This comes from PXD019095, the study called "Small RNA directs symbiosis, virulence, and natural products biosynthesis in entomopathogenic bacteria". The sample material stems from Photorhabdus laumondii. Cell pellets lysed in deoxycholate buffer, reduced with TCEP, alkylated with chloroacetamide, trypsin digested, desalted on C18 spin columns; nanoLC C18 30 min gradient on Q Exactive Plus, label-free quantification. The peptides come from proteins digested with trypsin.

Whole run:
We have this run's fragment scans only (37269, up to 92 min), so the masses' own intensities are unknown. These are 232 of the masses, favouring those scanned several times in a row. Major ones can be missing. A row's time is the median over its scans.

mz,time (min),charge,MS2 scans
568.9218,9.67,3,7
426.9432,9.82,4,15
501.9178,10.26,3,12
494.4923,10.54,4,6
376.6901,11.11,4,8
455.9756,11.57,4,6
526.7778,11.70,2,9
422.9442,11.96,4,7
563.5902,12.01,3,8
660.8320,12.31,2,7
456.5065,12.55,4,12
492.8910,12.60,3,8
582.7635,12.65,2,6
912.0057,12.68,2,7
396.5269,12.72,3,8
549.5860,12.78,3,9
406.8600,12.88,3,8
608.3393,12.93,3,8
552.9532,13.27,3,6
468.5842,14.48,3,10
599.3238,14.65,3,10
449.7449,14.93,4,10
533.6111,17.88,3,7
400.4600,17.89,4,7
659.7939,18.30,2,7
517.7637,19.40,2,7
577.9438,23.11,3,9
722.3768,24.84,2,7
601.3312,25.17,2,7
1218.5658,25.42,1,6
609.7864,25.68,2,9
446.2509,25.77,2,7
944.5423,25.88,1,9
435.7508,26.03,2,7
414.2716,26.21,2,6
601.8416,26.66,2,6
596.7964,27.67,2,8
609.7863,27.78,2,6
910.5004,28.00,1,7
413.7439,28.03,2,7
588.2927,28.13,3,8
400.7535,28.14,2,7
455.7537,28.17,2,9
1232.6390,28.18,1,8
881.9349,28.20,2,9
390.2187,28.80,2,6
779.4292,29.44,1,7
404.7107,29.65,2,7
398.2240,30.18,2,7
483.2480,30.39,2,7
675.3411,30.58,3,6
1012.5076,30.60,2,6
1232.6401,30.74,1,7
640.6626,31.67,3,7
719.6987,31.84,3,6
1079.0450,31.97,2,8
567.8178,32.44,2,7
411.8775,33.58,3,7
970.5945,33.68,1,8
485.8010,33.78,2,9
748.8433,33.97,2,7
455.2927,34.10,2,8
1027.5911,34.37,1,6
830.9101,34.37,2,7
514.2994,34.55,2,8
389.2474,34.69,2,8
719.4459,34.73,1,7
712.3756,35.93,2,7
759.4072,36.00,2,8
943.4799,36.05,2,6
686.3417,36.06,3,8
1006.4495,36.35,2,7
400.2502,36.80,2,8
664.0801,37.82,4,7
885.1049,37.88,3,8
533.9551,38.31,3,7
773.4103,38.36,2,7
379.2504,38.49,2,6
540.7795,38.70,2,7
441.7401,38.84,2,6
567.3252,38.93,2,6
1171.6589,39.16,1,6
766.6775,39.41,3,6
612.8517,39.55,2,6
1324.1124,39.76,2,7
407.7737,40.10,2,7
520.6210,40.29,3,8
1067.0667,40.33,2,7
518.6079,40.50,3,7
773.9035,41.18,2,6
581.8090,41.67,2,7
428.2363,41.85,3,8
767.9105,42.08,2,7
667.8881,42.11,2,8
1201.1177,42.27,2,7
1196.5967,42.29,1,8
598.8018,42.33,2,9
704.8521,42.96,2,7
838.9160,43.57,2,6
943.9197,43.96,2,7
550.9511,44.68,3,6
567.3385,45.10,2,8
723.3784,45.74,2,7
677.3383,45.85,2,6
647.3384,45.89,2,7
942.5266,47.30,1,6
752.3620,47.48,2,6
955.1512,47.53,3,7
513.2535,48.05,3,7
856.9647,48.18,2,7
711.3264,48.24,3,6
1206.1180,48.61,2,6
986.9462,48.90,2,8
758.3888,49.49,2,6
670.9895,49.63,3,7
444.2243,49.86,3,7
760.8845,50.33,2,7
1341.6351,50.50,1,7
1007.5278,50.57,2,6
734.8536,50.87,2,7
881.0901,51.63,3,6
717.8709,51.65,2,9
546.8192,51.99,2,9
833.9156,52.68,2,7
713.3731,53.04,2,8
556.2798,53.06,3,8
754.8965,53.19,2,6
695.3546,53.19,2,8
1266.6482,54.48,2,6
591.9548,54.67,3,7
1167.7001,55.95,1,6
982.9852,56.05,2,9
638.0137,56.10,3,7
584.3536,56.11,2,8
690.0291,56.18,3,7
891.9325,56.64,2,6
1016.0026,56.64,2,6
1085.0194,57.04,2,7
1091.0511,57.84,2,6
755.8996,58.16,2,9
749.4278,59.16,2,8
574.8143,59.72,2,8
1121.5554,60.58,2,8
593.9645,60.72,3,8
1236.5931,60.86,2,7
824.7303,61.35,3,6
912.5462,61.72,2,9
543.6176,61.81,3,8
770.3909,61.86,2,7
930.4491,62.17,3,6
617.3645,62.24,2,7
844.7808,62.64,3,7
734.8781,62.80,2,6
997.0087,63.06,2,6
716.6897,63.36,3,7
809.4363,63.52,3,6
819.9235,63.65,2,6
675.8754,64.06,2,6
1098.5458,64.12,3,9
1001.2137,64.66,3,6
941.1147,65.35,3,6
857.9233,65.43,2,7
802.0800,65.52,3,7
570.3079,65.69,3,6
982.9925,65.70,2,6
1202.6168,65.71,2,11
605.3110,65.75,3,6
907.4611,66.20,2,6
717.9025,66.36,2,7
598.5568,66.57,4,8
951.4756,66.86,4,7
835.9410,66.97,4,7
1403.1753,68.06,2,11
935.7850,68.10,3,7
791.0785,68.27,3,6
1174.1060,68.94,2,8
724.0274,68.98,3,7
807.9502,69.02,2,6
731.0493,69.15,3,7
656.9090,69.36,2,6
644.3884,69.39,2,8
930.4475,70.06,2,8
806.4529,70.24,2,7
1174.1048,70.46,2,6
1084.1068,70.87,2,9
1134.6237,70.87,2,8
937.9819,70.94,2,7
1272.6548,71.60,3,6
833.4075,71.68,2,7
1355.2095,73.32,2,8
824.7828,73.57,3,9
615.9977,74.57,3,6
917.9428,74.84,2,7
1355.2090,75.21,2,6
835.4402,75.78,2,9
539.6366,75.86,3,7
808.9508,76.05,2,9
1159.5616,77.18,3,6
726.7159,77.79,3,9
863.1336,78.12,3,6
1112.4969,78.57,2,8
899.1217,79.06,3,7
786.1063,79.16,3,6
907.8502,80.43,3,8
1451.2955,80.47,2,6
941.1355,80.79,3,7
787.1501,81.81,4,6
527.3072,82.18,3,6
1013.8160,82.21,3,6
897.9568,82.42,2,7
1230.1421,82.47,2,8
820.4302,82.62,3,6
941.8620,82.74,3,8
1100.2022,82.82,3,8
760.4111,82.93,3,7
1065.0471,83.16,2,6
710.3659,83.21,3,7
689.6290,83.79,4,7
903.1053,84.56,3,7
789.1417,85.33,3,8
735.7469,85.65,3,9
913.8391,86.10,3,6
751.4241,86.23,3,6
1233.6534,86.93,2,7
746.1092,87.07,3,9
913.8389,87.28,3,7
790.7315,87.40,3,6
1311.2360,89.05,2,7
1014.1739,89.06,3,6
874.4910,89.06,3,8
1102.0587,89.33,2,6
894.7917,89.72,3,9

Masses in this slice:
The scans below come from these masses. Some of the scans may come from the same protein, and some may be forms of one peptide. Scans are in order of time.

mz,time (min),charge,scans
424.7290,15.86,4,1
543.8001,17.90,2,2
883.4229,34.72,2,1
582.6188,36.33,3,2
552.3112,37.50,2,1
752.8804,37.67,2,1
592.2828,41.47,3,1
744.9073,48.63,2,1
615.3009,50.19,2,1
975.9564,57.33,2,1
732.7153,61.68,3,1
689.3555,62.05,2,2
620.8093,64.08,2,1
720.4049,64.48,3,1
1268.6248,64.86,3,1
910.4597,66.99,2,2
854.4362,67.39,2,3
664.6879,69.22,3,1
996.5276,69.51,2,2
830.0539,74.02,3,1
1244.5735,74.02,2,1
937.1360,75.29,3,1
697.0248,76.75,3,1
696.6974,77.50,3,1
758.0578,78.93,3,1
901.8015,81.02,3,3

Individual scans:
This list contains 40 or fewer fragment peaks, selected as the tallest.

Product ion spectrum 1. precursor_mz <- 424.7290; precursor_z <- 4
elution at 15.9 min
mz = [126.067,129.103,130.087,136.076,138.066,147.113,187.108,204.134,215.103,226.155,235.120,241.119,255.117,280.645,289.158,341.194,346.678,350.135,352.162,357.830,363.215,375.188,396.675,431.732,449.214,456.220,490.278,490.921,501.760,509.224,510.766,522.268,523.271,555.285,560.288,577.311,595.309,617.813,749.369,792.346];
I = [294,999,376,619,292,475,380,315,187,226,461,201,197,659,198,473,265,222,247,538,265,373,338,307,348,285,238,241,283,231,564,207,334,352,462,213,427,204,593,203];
Interpretation: none found

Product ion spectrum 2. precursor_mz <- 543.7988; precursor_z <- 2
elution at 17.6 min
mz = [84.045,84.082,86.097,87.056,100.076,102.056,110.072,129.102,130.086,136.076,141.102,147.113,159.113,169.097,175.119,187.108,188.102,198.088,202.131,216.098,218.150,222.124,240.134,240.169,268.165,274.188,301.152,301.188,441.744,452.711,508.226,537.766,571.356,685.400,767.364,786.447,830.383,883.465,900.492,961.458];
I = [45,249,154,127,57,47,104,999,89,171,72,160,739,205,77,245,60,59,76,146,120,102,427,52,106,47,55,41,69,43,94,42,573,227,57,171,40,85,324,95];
Interpretation: SVNTNPTVVR
Certainty: confident
Lower-ranked matches: none found
Fragment ions: {"immonium N": 87.056, "a2": 159.113, "b2-H2O": 169.097, "y1": 175.119, "b2": 187.108, "int(NT-CO)": 188.102, "int(NT-H2O)": 198.088, "int(NT)": 216.098, "y2": 274.188, "b3": 301.152, "y8-H2O 2+": 441.744, "y5": 571.356, "y6": 685.400, "y7": 786.447, "y8-NH3": 883.465, "y8": 900.492}

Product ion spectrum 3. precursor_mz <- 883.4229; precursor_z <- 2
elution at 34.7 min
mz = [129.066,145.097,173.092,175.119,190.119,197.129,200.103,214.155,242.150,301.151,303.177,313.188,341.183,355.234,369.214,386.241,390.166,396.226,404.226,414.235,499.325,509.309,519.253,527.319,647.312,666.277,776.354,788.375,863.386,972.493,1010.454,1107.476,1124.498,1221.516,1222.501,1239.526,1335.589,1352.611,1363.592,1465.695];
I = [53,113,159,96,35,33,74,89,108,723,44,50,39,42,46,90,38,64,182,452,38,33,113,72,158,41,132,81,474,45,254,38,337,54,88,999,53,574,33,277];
Interpretation: TAQLIDNFSEQDTQR
Certainty: confident
Lower-ranked matches: none found
Fragment ions: {"a2": 145.097, "b2": 173.092, "y1": 175.119, "int(AQ)": 200.103, "int(QL-CO)": 214.155, "int(QL)": 242.150, "b3": 301.151, "y2": 303.177, "int(AQL)": 313.188, "int(QLI)": 355.234, "a4": 386.241, "b4-H2O": 396.226, "y3": 404.226, "b4": 414.235, "a5": 499.325, "b5-H2O": 509.309, "y4": 519.253, "b5": 527.319, "y5": 647.312, "y6": 776.354, "y13-H2O 2+": 788.375, "y7": 863.386, "y8": 1010.454, "y9-NH3": 1107.476, "y9": 1124.498, "y10-H2O": 1221.516, "y10-NH3": 1222.501, "y10": 1239.526, "y11-NH3": 1335.589, "y11": 1352.611, "y12": 1465.695}

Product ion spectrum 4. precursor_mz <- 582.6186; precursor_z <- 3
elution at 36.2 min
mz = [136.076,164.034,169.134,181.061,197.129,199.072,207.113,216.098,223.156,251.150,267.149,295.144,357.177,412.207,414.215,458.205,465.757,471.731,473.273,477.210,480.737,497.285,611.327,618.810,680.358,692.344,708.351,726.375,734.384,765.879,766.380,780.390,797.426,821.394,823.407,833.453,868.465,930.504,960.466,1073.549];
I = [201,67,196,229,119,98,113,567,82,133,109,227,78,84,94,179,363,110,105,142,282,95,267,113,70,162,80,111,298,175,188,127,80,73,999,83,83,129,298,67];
Interpretation: SQFFYIHPDNPQPR
Certainty: confident
Lower-ranked matches: none found
Fragment ions: {"immonium Y": 136.076, "b2-NH3": 199.072, "b2": 216.098, "int(IH-CO)": 223.156, "int(IH)": 251.150, "int(FF-CO)": 267.149, "int(FF)": 295.144, "y7 2+": 412.207, "int(YIH)": 414.215, "int(FFY)": 458.205, "y8-H2O 2+": 471.731, "y8 2+": 480.737, "y4": 497.285, "y5": 611.327, "y10 2+": 618.810, "y11 2+": 692.344, "y12 2+": 765.879, "y12 2+ M+1": 766.380, "y13-NH3 2+": 821.394, "y7": 823.407, "y8": 960.466, "y9": 1073.549}
Apparently also in the isolation window: FSPVFNPATGK, charge 2, m/z 582.81; its peaks: y5 473.273, y7 734.384, y8 833.453, y9 930.504

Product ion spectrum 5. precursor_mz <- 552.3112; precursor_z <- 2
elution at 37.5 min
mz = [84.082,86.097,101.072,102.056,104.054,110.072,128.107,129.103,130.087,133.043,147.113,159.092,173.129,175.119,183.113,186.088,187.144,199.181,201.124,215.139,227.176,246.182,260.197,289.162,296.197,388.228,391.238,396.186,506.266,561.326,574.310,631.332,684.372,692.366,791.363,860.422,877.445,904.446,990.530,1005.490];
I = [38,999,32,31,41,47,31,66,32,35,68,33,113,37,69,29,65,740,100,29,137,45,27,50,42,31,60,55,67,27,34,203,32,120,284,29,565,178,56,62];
Interpretation: LIGQSVDMLK
Certainty: confident
Lower-ranked matches: none found
Fragment ions: {"immonium K-NH3": 84.082, "immonium L/I": 86.097, "immonium Q": 101.072, "immonium M": 104.054, "y1-H2O": 129.103, "y1-NH3": 130.087, "y1": 147.113, "int(GQ)": 186.088, "a2": 199.181, "b2": 227.176, "y2": 260.197, "y3": 391.238, "y4": 506.266, "y6": 692.366, "y8-NH3": 860.422, "y8": 877.445, "y9": 990.530}

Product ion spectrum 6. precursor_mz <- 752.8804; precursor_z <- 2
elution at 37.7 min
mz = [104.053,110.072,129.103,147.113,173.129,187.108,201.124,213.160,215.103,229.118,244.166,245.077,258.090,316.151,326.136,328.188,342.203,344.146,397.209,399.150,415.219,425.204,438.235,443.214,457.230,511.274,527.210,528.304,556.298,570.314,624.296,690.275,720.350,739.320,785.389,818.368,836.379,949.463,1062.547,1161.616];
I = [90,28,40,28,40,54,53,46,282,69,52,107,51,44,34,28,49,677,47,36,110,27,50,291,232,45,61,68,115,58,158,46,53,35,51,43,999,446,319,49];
Interpretation: VDEVILPDGEQYK
Certainty: confident
Lower-ranked matches: none found
Fragment ions: {"y1-H2O": 129.103, "y1": 147.113, "a2": 187.108, "int(EV-CO)": 201.124, "int(VI)": 213.160, "b2": 215.103, "int(EV)": 229.118, "int(DE)": 245.077, "a3": 316.151, "b3-H2O": 326.136, "int(EVI)": 342.203, "b3": 344.146, "int(PDGE)": 399.150, "a4": 415.219, "b4-H2O": 425.204, "y3": 438.235, "b4": 443.214, "int(DEVI)": 457.230, "int(PDGEQ)": 527.210, "a5": 528.304, "b5": 556.298, "y5": 624.296, "int(PDGEQY)": 690.275, "y6": 739.320, "y7-H2O": 818.368, "y7": 836.379, "y8": 949.463, "y9": 1062.547, "y10": 1161.616}

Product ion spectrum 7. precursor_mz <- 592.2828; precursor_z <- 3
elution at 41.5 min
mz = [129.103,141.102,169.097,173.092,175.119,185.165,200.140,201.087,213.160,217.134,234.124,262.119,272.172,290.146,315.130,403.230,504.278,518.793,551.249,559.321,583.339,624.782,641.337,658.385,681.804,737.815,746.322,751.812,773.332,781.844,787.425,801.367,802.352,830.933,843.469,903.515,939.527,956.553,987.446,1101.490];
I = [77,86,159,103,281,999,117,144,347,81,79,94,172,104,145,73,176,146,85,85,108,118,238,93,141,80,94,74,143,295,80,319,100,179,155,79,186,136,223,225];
Interpretation: LVAENFNWC(+57.02)HTIDR
Certainty: confident
Lower-ranked matches: none found
Fragment ions: {"int(AE-CO)": 173.092, "y1": 175.119, "a2": 185.165, "int(AE)": 201.087, "b2": 213.160, "int(NF-CO)": 234.124, "int(NF)": 262.119, "y2": 290.146, "int(AEN)": 315.130, "y3": 403.230, "y4": 504.278, "y8 2+": 551.249, "y9 2+": 624.782, "y5": 641.337, "y10 2+": 681.804, "y11-NH3 2+": 737.815, "y11 2+": 746.322, "y12-NH3 2+": 773.332, "y12 2+": 781.844, "y6": 801.367, "y7": 987.446, "y8": 1101.490}

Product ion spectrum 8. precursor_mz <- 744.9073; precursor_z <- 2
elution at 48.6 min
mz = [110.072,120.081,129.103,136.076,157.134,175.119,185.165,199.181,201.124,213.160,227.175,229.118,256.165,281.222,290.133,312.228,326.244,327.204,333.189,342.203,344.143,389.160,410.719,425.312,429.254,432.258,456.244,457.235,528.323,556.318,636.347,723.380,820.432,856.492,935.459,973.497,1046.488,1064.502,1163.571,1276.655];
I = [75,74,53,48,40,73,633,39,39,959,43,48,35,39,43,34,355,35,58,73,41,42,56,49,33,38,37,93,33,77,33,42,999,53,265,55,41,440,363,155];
Interpretation: LVIVEDPSGFVGTR
Certainty: confident
Lower-ranked matches: none found
Fragment ions: {"immonium F": 120.081, "y1": 175.119, "a2": 185.165, "int(VE-CO)": 201.124, "b2": 213.160, "int(VE)": 229.118, "int(VIV)": 312.228, "b3": 326.244, "y3": 333.189, "int(IVE)": 342.203, "int(VED)": 344.143, "y8 2+": 410.719, "b4": 425.312, "y4": 432.258, "int(IVED)": 457.235, "y6": 636.347, "y7": 723.380, "y8": 820.432, "y9": 935.459, "y10-H2O": 1046.488, "y10": 1064.502, "y11": 1163.571, "y12": 1276.655}

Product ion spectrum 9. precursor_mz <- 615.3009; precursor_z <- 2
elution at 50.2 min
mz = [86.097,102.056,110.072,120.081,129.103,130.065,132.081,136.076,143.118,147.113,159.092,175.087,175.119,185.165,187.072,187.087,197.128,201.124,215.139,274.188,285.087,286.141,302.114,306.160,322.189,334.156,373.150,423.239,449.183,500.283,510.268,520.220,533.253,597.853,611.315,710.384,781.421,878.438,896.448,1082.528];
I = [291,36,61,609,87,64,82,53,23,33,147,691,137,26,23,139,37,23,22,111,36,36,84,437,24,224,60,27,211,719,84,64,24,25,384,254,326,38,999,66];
Interpretation: FWDAVTSTFR
Certainty: confident
Lower-ranked matches: none found
Fragment ions: {"immonium F": 120.081, "immonium W": 159.092, "y1": 175.119, "int(DA)": 187.072, "int(VT)": 201.124, "int(DAV)": 286.141, "int(WD)": 302.114, "y5 2+": 306.160, "y2": 322.189, "b2": 334.156, "int(WDA)": 373.150, "y3": 423.239, "b3": 449.183, "y4": 510.268, "b4": 520.220, "y9-NH3 2+": 533.253, "y5": 611.315, "y6": 710.384, "y7": 781.421, "y8-H2O": 878.438, "y8": 896.448, "y9": 1082.528}

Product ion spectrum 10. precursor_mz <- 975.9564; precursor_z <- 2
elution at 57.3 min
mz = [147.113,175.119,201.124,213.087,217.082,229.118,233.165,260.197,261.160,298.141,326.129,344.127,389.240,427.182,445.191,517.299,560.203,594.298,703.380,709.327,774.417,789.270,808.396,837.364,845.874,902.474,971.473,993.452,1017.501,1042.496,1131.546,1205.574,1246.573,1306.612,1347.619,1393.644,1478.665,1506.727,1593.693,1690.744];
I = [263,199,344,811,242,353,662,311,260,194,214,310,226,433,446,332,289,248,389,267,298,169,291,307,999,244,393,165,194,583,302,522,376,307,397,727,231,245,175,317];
Interpretation: DLSEISTYAYVDNSAFR
Certainty: confident
Lower-ranked matches: none found
Fragment ions: {"y1": 175.119, "a2": 201.124, "b2": 229.118, "b3-H2O": 298.141, "b4-H2O": 427.182, "b4": 445.191, "y5": 594.298, "y6": 709.327, "y7": 808.396, "y9": 1042.496, "y11": 1306.612, "y12": 1393.644, "y13": 1506.727}

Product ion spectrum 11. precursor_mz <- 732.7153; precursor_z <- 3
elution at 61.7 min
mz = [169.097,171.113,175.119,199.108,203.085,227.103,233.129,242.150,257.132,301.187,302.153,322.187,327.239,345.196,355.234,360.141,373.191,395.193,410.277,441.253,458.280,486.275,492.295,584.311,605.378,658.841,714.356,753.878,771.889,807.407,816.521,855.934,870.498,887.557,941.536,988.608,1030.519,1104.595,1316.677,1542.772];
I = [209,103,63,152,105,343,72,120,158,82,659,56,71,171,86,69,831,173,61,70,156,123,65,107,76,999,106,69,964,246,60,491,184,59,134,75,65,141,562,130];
Interpretation: GLMAIPAPEPDYAHQLAVFR
Certainty: confident
Lower-ranked matches: none found
Fragment ions: {"int(PA)": 169.097, "b2": 171.113, "y1": 175.119, "int(PE-CO)": 199.108, "int(MA)": 203.085, "int(PE)": 227.103, "int(QL)": 242.150, "b3": 302.153, "y2": 322.187, "a4": 345.196, "b4": 373.191, "int(PAPE)": 395.193, "a5": 458.280, "b5": 486.275, "y4": 492.295, "y5": 605.378, "y11 2+": 658.841, "y12-H2O 2+": 714.356, "y13 2+": 771.889, "y14 2+": 807.407, "y15 2+": 855.934, "y7": 870.498, "y8": 941.536, "y9": 1104.595, "y11": 1316.677, "y13": 1542.772}

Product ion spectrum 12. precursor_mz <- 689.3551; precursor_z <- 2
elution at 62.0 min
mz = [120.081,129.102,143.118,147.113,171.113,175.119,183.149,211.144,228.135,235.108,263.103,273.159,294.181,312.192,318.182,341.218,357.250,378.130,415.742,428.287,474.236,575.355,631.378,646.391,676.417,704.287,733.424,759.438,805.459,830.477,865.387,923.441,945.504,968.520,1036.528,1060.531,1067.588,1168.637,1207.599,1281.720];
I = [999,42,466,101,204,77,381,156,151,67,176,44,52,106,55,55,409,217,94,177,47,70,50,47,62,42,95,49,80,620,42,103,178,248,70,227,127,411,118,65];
Interpretation: GLFDDPSAFAPLK
Certainty: confident
Lower-ranked matches: none found
Fragment ions: {"immonium F": 120.081, "y1-H2O": 129.102, "a2": 143.118, "y1": 147.113, "b2": 171.113, "int(PL-CO)": 183.149, "int(PL)": 211.144, "int(FD-CO)": 235.108, "int(FD)": 263.103, "b3": 318.182, "y3": 357.250, "int(FDD)": 378.130, "y8 2+": 415.742, "y4": 428.287, "int(PSAFA)": 474.236, "y5": 575.355, "y6": 646.391, "y7": 733.424, "y8": 830.477, "y9": 945.504, "y10": 1060.531, "y11": 1207.599}

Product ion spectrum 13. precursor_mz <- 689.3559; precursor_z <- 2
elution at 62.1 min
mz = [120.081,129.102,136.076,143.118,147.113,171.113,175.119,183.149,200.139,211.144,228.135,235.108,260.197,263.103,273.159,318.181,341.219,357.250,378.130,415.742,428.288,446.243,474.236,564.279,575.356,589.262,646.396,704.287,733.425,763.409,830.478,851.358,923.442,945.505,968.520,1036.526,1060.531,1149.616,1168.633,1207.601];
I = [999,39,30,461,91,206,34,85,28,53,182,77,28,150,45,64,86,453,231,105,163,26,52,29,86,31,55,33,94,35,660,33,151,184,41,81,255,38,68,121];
Same precursor as scan 12 and at about the same time. Shared peaks include that scan's y5, y6, y7, y8, y8 2+, y9, y10 and y11.
Interpretation: GLFDDPSAFAPLK
Certainty: confident
Lower-ranked matches: none found
Fragment ions: {"immonium F": 120.081, "y1-H2O": 129.102, "a2": 143.118, "y1": 147.113, "b2": 171.113, "int(PL-CO)": 183.149, "int(PL)": 211.144, "int(FD-CO)": 235.108, "y2": 260.197, "int(FD)": 263.103, "b3": 318.181, "y3": 357.250, "int(FDD)": 378.130, "y8 2+": 415.742, "y4": 428.288, "int(PSAFA)": 474.236, "y5": 575.356, "y6": 646.396, "y7": 733.425, "y8": 830.478, "y9": 945.505, "y10": 1060.531, "y11": 1207.601}

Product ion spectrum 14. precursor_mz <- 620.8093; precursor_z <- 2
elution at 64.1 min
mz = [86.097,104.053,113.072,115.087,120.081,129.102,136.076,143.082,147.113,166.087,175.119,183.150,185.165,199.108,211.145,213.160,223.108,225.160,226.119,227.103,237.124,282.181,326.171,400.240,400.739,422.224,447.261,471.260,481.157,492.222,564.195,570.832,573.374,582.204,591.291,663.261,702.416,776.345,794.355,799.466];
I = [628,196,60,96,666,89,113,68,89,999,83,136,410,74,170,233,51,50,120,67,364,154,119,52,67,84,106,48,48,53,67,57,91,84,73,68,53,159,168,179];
Interpretation: no peptide assigned

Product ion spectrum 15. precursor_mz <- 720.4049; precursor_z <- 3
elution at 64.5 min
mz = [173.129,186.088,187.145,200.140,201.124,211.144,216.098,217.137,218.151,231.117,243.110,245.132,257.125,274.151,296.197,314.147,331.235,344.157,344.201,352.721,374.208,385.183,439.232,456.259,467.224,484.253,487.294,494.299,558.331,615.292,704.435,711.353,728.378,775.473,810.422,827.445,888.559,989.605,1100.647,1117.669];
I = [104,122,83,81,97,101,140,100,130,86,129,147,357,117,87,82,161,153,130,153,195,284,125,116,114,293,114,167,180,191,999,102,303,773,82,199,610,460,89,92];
Interpretation: AGQQVMLVTNQTLAPLYLAK
Certainty: confident
Lower-ranked matches: none found
Fragment ions: {"int(GQ)": 186.088, "y2-H2O": 200.140, "y2-NH3": 201.124, "int(PL)": 211.144, "int(TN)": 216.098, "int(ML-CO)": 217.137, "y2": 218.151, "int(VM)": 231.117, "int(NQ)": 243.110, "int(ML)": 245.132, "b3": 257.125, "int(GQQ)": 314.147, "y3": 331.235, "int(TNQ)": 344.157, "int(VML)": 344.201, "y6 2+": 352.721, "int(PLY)": 374.208, "b4": 385.183, "a5": 456.259, "b5-NH3": 467.224, "b5": 484.253, "int(PLYL)": 487.294, "y4": 494.299, "int(PLYLA)": 558.331, "b6": 615.292, "y6": 704.435, "b7-NH3": 711.353, "b7": 728.378, "y7": 775.473, "b8-NH3": 810.422, "b8": 827.445, "y8": 888.559, "y9": 989.605, "y10-NH3": 1100.647, "y10": 1117.669}

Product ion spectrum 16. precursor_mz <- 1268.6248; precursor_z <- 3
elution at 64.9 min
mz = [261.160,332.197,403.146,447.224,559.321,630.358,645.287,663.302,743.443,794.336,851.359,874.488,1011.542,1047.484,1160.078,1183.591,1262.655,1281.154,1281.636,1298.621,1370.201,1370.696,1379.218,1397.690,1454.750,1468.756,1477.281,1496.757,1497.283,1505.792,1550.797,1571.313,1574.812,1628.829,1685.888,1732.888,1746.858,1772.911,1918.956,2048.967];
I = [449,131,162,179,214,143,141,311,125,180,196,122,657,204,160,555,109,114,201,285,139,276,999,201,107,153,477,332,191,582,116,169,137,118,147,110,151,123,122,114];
Interpretation: unknown

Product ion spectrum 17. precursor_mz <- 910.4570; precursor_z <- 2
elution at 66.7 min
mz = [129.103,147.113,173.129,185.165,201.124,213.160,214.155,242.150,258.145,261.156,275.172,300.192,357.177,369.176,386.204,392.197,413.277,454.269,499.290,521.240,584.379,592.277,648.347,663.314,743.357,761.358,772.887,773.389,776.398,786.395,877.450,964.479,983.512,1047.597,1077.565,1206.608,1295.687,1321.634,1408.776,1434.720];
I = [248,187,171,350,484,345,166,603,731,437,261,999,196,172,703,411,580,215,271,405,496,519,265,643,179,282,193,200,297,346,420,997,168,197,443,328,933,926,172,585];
Interpretation: SGIQLDELSTLAAEMNK
Certainty: confident
Lower-ranked matches: none found
Fragment ions: {"y1-H2O": 129.103, "y1": 147.113, "int(LS-CO)": 173.129, "int(LS)": 201.124, "int(IQ-CO)": 214.155, "int(IQ)": 242.150, "b3": 258.145, "y2": 261.156, "int(QLD)": 357.177, "b4-NH3": 369.176, "b4": 386.204, "y3": 392.197, "b5": 499.290, "y4": 521.240, "y5": 592.277, "y6": 663.314, "b7": 743.357, "y14-H2O 2+": 772.887, "y14-H2O 2+ M+1": 773.389, "y7": 776.398, "y8": 877.450, "y9": 964.479, "y10": 1077.565, "y11": 1206.608, "y12": 1321.634, "y13": 1434.720}

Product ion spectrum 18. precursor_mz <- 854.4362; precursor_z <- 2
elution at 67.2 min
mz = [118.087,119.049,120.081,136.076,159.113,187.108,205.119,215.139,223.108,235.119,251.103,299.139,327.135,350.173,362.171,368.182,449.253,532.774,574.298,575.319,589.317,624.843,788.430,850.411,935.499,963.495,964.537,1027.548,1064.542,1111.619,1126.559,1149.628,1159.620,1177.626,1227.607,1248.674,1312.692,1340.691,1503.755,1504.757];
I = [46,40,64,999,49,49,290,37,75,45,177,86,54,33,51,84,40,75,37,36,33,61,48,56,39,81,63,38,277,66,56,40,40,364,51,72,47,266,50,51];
Interpretation: LTPHPLEFELYYSV
Certainty: confident
Lower-ranked matches: none found
Fragment ions: {"y1": 118.087, "immonium F": 120.081, "immonium Y": 136.076, "y2-H2O": 187.108, "y2": 205.119, "b2": 215.139, "int(YS-CO)": 223.108, "int(PH)": 235.119, "int(YS)": 251.103, "int(YY-CO)": 299.139, "int(YY)": 327.135, "y3-H2O": 350.173, "y3": 368.182, "b4": 449.253, "b9 2+": 532.774, "int(PHPLE)": 574.298, "b10 2+": 589.317, "b7": 788.430, "b8": 935.499, "b9": 1064.542, "a10": 1149.628, "b10-H2O": 1159.620, "b10": 1177.626, "a11": 1312.692, "b11": 1340.691, "b12": 1503.755, "b12 M+1": 1504.757}

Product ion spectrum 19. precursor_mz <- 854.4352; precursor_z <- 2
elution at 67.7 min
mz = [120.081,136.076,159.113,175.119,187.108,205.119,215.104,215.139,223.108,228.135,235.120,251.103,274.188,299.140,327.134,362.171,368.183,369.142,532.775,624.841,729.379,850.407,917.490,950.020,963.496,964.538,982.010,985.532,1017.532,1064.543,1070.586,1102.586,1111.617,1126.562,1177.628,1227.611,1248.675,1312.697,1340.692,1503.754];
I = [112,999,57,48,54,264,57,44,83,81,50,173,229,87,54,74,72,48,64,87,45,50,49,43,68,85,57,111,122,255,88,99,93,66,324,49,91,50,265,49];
Same precursor as scan 18 and at about the same time. Recurring here: scan 18's b2, b9, b9 2+, b10, b11, b12, y2 and y3.
Interpretation: LTPHPLEFELYYSV
Certainty: fairly confident
Lower-ranked matches: none found
Fragment ions: {"immonium F": 120.081, "immonium Y": 136.076, "y2-H2O": 187.108, "y2": 205.119, "b2": 215.139, "int(YS-CO)": 223.108, "int(PH)": 235.120, "int(YS)": 251.103, "int(YY-CO)": 299.140, "int(YY)": 327.134, "y3": 368.183, "b9 2+": 532.775, "int(PLEFEL)": 729.379, "b8-H2O": 917.490, "b9": 1064.543, "b10": 1177.628, "a11": 1312.697, "b11": 1340.692, "b12": 1503.754}

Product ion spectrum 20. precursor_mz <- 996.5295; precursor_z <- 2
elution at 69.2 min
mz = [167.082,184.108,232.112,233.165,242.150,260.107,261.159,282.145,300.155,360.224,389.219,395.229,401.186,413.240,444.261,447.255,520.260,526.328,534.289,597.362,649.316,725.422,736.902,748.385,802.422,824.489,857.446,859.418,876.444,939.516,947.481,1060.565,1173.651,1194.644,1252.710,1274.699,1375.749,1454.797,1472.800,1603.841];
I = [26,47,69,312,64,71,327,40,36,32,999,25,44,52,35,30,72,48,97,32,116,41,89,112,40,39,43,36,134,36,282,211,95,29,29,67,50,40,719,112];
Interpretation: FIQMPTTLLAQVDSSVGGK
Certainty: confident
Lower-ranked matches: none found
Fragment ions: {"int(QM-CO)": 232.112, "a2": 233.165, "int(IQ)": 242.150, "int(QM)": 260.107, "b2": 261.159, "int(PTT-H2O)": 282.145, "int(PTT)": 300.155, "y4": 360.224, "b3": 389.219, "int(PTTL)": 413.240, "y5": 447.255, "b4": 520.260, "int(PTTLL)": 526.328, "y6": 534.289, "int(PTTLLA)": 597.362, "y7": 649.316, "y15 2+": 736.902, "y8": 748.385, "y16 2+": 802.422, "y17-H2O 2+": 857.446, "y9-NH3": 859.418, "y9": 876.444, "y10": 947.481, "y11": 1060.565, "y12": 1173.651, "y13": 1274.699, "y14": 1375.749, "y15-H2O": 1454.797, "y15": 1472.800, "y16": 1603.841}

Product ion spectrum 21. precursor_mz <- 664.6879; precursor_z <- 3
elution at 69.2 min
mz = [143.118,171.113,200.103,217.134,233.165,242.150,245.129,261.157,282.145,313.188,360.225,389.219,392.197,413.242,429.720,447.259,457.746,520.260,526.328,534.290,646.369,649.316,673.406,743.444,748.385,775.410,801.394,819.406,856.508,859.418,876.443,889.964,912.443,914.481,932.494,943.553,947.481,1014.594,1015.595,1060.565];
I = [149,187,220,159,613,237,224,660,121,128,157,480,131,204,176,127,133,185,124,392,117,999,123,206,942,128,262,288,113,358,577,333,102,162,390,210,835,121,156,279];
Same neutral mass as scan 20, at another charge and at about the same time. Recurring here: scan 20's y4, y5, y6, y7, y8, y9, y10 and y11.
Interpretation: FIQMPTTLLAQVDSSVGGK
Certainty: confident
Lower-ranked matches: none found
Fragment ions: {"int(AQ)": 200.103, "a2": 233.165, "b2": 261.157, "y4": 360.225, "b3": 389.219, "int(PTTL)": 413.242, "y9-H2O 2+": 429.720, "y5": 447.259, "b4": 520.260, "int(PTTLL)": 526.328, "y6": 534.290, "y7": 649.316, "y8": 748.385, "b7-H2O": 801.394, "b7": 819.406, "y9-NH3": 859.418, "y9": 876.443, "b8-H2O": 914.481, "b8": 932.494, "y10": 947.481, "y11": 1060.565}
Apparently also in the isolation window: GIAAASLAAILEAR, charge 2, m/z 663.89; its peaks: b2 171.113, b3 242.150, b4 313.188, y7 743.444, y9 943.553, y10 1014.594

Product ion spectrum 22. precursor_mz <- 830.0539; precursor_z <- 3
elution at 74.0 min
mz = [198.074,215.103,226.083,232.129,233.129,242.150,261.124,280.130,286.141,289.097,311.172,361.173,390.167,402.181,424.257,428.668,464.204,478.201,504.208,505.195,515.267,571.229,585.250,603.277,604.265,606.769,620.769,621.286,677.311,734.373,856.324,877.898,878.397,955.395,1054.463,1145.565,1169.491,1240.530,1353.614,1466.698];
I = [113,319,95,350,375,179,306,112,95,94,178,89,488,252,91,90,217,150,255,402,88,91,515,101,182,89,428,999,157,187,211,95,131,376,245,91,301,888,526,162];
Interpretation: SDIEHNC(+57.02)VVDAILQC(+57.02)LPYENV
Certainty: confident
Lower-ranked matches: none found
Fragment ions: {"y2-NH3": 215.103, "y2": 232.129, "int(PY-CO)": 233.129, "int(LQ)": 242.150, "int(PY)": 261.124, "int(VDA)": 286.141, "int(QC(+57.02))": 289.097, "y3": 361.173, "int(PYE)": 390.167, "int(LQC(+57.02))": 402.181, "b7 2+": 428.668, "b8 2+": 478.201, "int(PYEN)": 504.208, "int(ILQC(+57.02))": 515.267, "b10 2+": 585.250, "y5-H2O": 603.277, "y5-NH3": 604.265, "b11 2+": 620.769, "y5": 621.286, "b12 2+": 677.311, "y6": 734.373, "b7": 856.324, "b15 2+": 877.898, "b15 2+ M+1": 878.397, "b8": 955.395, "b9": 1054.463, "b10": 1169.491, "b11": 1240.530, "b12": 1353.614, "b13": 1466.698}

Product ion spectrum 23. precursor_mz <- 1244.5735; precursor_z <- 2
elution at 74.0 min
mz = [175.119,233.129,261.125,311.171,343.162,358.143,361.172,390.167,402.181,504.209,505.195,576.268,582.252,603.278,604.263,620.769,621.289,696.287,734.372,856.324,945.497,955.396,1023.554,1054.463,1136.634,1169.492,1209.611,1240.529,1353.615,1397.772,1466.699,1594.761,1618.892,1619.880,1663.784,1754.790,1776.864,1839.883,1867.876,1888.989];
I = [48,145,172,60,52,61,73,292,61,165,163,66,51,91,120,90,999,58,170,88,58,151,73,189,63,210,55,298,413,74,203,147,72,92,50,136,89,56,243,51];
Same neutral mass as scan 22, in a different charge state and at about the same time. Recurring here: scan 22's b10, b11, b11 2+, b12, b13, y3, y5 and y6.
Interpretation: SDIEHNC(+57.02)VVDAILQC(+57.02)LPYENV
Certainty: confident
Lower-ranked matches: none found
Fragment ions: {"int(PY-CO)": 233.129, "int(PY)": 261.125, "y3-H2O": 343.162, "y3": 361.172, "int(PYE)": 390.167, "int(LQC(+57.02))": 402.181, "int(PYEN)": 504.209, "b5": 582.252, "y5-H2O": 603.278, "y5-NH3": 604.263, "b11 2+": 620.769, "y5": 621.289, "y6": 734.372, "b7": 856.324, "b8": 955.396, "b9": 1054.463, "b10": 1169.492, "b11": 1240.529, "b12": 1353.615, "b13": 1466.699, "b14": 1594.761, "b15": 1754.790, "a16": 1839.883, "b16": 1867.876}

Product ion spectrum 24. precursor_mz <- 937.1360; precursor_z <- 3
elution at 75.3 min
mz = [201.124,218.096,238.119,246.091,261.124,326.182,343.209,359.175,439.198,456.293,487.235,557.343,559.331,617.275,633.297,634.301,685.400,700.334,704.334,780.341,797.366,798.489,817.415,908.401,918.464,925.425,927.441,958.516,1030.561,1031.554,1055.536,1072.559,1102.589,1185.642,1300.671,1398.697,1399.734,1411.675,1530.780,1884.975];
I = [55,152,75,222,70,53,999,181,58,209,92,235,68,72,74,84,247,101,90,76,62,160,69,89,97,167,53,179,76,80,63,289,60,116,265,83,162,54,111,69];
Interpretation: NMIGAFYQPASVMVDLNC(+57.02)LQTLPAR
Certainty: confident
Lower-ranked matches: none found
Fragment ions: {"a2": 218.096, "b2": 246.091, "y3-NH3": 326.182, "y3": 343.209, "b3": 359.175, "int(FYQ)": 439.198, "y4": 456.293, "b5": 487.235, "y5": 557.343, "b6-NH3": 617.275, "b6": 634.301, "y6": 685.400, "b7-NH3": 780.341, "b7": 797.366, "y7": 798.489, "b8-NH3": 908.401, "b8": 925.425, "y8": 958.516, "y9-NH3": 1055.536, "y9": 1072.559, "y10": 1185.642, "y11": 1300.671, "y12": 1399.734, "y13": 1530.780, "y17": 1884.975}

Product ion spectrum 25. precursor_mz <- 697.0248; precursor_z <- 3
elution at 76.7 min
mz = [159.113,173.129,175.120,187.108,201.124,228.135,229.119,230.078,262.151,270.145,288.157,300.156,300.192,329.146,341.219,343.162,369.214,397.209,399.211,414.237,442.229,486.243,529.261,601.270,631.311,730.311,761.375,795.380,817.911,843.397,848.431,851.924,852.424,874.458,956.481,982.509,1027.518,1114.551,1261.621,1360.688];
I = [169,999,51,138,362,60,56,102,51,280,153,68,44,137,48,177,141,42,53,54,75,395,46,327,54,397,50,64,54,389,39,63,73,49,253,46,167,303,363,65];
Interpretation: SLSVLNDVFSALLEN(+0.98)SHSR
Certainty: confident
Lower-ranked matches: none found
Fragment ions: {"int(SV-CO)": 159.113, "a2": 173.129, "y1": 175.120, "int(SV)": 187.108, "b2": 201.124, "int(LN)": 228.135, "int(ND)": 230.078, "y2": 262.151, "b3-H2O": 270.145, "b3": 288.157, "int(LSV)": 300.192, "int(NDV)": 329.146, "int(LND)": 343.162, "b4-H2O": 369.214, "y3": 399.211, "int(SVLN)": 414.237, "int(VLND)": 442.229, "y4": 486.243, "y5": 601.270, "y11 2+": 631.311, "y6": 730.311, "y14 2+": 795.380, "y7": 843.397, "y15 2+": 851.924, "y15 2+ M+1": 852.424, "y8": 956.481, "y9": 1027.518, "y10": 1114.551, "y11": 1261.621, "y12": 1360.688}

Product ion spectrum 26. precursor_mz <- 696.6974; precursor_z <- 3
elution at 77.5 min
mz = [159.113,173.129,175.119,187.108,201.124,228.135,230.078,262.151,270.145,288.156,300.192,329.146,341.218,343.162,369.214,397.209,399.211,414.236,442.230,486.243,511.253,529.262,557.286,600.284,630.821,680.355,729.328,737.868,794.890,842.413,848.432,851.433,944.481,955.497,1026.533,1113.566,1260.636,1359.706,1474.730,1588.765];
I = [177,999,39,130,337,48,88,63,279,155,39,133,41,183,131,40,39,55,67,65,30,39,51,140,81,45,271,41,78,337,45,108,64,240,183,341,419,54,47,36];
Compared with scan 25, the neutral mass is about 0.98 Da lighter. Shared peaks include scan 25's b2, b3, y1, y2, y3 and y4. Moved by the same mass: that scan's y5 to 600.284, y6 to 729.328, y7 to 842.413, y8 to 955.497, y9 to 1026.533.
Interpretation: SLSVLNDVFSALLENSHSR
Certainty: confident
Lower-ranked matches: none found
Fragment ions: {"int(SV-CO)": 159.113, "a2": 173.129, "y1": 175.119, "int(SV)": 187.108, "b2": 201.124, "int(LN)": 228.135, "int(ND)": 230.078, "y2": 262.151, "b3-H2O": 270.145, "b3": 288.156, "int(LSV)": 300.192, "int(NDV)": 329.146, "int(LND)": 343.162, "b4-H2O": 369.214, "y3": 399.211, "int(SVLN)": 414.236, "int(VLND)": 442.230, "y4": 486.243, "y10 2+": 557.286, "y5": 600.284, "y11 2+": 630.821, "y12 2+": 680.355, "y6": 729.328, "y13 2+": 737.868, "y14 2+": 794.890, "y7": 842.413, "y15 2+": 851.433, "y17 2+": 944.481, "y8": 955.497, "y9": 1026.533, "y10": 1113.566, "y11": 1260.636, "y13": 1474.730, "y14": 1588.765}

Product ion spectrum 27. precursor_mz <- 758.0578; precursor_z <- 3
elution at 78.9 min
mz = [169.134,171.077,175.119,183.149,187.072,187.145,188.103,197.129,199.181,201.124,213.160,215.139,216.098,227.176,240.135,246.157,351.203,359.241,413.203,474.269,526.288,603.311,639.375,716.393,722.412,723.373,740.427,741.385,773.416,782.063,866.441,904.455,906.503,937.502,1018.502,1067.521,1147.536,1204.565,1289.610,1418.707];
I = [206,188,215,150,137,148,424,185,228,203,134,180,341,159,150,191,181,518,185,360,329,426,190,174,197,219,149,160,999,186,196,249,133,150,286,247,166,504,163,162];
Interpretation: no peptide assigned

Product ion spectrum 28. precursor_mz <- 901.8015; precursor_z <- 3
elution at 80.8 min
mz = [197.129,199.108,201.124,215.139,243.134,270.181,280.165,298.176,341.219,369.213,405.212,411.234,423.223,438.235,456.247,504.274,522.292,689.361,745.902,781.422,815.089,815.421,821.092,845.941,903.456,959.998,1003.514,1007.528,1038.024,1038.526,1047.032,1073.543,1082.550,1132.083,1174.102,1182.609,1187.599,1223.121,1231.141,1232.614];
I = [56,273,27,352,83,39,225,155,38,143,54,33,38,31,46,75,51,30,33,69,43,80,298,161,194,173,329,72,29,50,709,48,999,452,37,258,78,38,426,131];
Interpretation: EIPTVASSLDEALAALDADREFLTR
Certainty: confident
Lower-ranked matches: none found
Fragment ions: {"int(PT)": 199.108, "int(TV)": 201.124, "a2": 215.139, "b2": 243.134, "int(PTV-H2O)": 280.165, "int(PTV)": 298.176, "int(PTVA)": 369.213, "y6 2+": 411.234, "b4-H2O": 423.223, "int(PTVAS)": 456.247, "b5-H2O": 522.292, "y12 2+": 689.361, "y13 2+": 745.902, "y14 2+": 781.422, "y23 3+": 821.092, "y15 2+": 845.941, "y16 2+": 903.456, "y17 2+": 959.998, "y18 2+": 1003.514, "y8": 1007.528, "y19-H2O 2+": 1038.024, "y19-NH3 2+": 1038.526, "y19 2+": 1047.032, "y20-H2O 2+": 1073.543, "y20 2+": 1082.550, "y21 2+": 1132.083, "y22-NH3 2+": 1174.102, "y22 2+": 1182.609, "y23 2+": 1231.141}

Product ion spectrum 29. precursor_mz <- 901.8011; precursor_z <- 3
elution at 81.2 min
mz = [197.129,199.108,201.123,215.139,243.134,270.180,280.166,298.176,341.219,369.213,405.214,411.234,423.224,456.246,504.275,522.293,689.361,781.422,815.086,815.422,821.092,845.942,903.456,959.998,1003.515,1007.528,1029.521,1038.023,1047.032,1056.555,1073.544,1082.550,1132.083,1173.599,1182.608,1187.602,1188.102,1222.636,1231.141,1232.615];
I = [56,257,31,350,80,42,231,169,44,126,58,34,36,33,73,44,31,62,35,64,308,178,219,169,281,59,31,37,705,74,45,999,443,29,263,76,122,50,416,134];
The same precursor as scan 28 and at about the same time. Recurring here: that scan's y17 2+, y18 2+, y19 2+, y20 2+, y21 2+, y22 2+, y23 2+ and y23 3+.
Interpretation: EIPTVASSLDEALAALDADREFLTR
Certainty: confident
Lower-ranked matches: none found
Fragment ions: {"int(PT)": 199.108, "int(TV)": 201.123, "a2": 215.139, "b2": 243.134, "int(PTV-H2O)": 280.166, "int(PTV)": 298.176, "int(PTVA)": 369.213, "y6 2+": 411.234, "b4-H2O": 423.224, "int(PTVAS)": 456.246, "b5-H2O": 522.293, "y12 2+": 689.361, "y14 2+": 781.422, "y23 3+": 821.092, "y15 2+": 845.942, "y16 2+": 903.456, "y17 2+": 959.998, "y18 2+": 1003.515, "y8": 1007.528, "y19-H2O 2+": 1038.023, "y19 2+": 1047.032, "y20-H2O 2+": 1073.544, "y20 2+": 1082.550, "y21 2+": 1132.083, "y22-H2O 2+": 1173.599, "y22 2+": 1182.608, "y23 2+": 1231.141}

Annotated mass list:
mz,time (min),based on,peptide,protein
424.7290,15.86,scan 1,unlabelled,-
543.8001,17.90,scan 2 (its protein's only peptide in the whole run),SVNTNPTVVR,Transcriptional regulator (A0A6L9JP62) (rests on one peptide)
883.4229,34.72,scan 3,TAQLIDNFSEQDTQR,aroB
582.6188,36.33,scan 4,SQFFYIHPDNPQPR,Threonylcarbamoyl-AMP synthase (A0A6L9JRN6)
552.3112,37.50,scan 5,LIGQSVDMLK,Threonylcarbamoyl-AMP synthase (A0A6L9JRN6)
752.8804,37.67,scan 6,VDEVILPDGEQYK,aroB
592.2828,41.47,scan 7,LVAENFNWC(+57.02)HTIDR,Pyridoxal phosphate homeostasis protein (A0A6L9JT39)
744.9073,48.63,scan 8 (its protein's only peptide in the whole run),LVIVEDPSGFVGTR,histidinol-phosphate transaminase (A0A6L9JEZ7) (rests on one peptide)
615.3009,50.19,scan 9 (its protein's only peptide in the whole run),FWDAVTSTFR,Tle cognate immunity protein 4 C-terminal domain-containing protein (A0A6L9JVD4) (rests on one peptide)
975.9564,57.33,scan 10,DLSEISTYAYVDNSAFR,Threonylcarbamoyl-AMP synthase (A0A6L9JRN6)
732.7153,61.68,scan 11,GLMAIPAPEPDYAHQLAVFR,Pyridoxal phosphate homeostasis protein (A0A6L9JT39)
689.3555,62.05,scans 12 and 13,GLFDDPSAFAPLK,aroB
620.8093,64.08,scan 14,unlabelled,-
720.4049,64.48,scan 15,AGQQVMLVTNQTLAPLYLAK,aroB
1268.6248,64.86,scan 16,unlabelled,-
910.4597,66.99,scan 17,SGIQLDELSTLAAEMNK,Pyridoxal phosphate homeostasis protein (A0A6L9JT39)
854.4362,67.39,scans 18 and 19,LTPHPLEFELYYSV,Glutamine synthetase (A0A6L9JLZ0)
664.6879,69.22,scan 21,FIQMPTTLLAQVDSSVGGK,aroB
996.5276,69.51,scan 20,FIQMPTTLLAQVDSSVGGK,aroB
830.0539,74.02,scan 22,SDIEHNC(+57.02)VVDAILQC(+57.02)LPYENV,aroB
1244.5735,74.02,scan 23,SDIEHNC(+57.02)VVDAILQC(+57.02)LPYENV,aroB
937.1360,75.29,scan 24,NMIGAFYQPASVMVDLNC(+57.02)LQTLPAR,aroB
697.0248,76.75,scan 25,SLSVLNDVFSALLEN(+0.98)SHSR,aroB
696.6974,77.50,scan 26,SLSVLNDVFSALLENSHSR,aroB
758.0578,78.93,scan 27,unlabelled,-
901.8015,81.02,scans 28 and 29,EIPTVASSLDEALAALDADREFLTR,Glutamine synthetase (A0A6L9JLZ0)

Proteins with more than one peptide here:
- Scans 3, 6, 12, 13, 15, 20, 21, 22, 23, 24, 25 and 26: 8 peptides of 3-dehydroquinate synthase (aroB, Q7NA56). These scans cover residues 20-52, 64-95, 124-142, 152-176, 279-293 and 346-366 of its 366 residues.
- Scans 4, 5 and 10: 3 peptides of Threonylcarbamoyl-AMP synthase (GPY51_16355, A0A6L9JRN6). These scans cover residues 2-25 and 71-87 of its 206 residues.
- Scans 7, 11 and 17: 3 peptides of Pyridoxal phosphate homeostasis protein (GPY51_13965, A0A6L9JT39). These scans cover residues 90-103, 136-152 and 160-179 of its 231 residues.
- Scans 18, 19, 28 and 29: 2 peptides of Glutamine synthetase (GPY51_07720, A0A6L9JLZ0). These scans cover residues 407-431 and 456-469 of its 469 residues.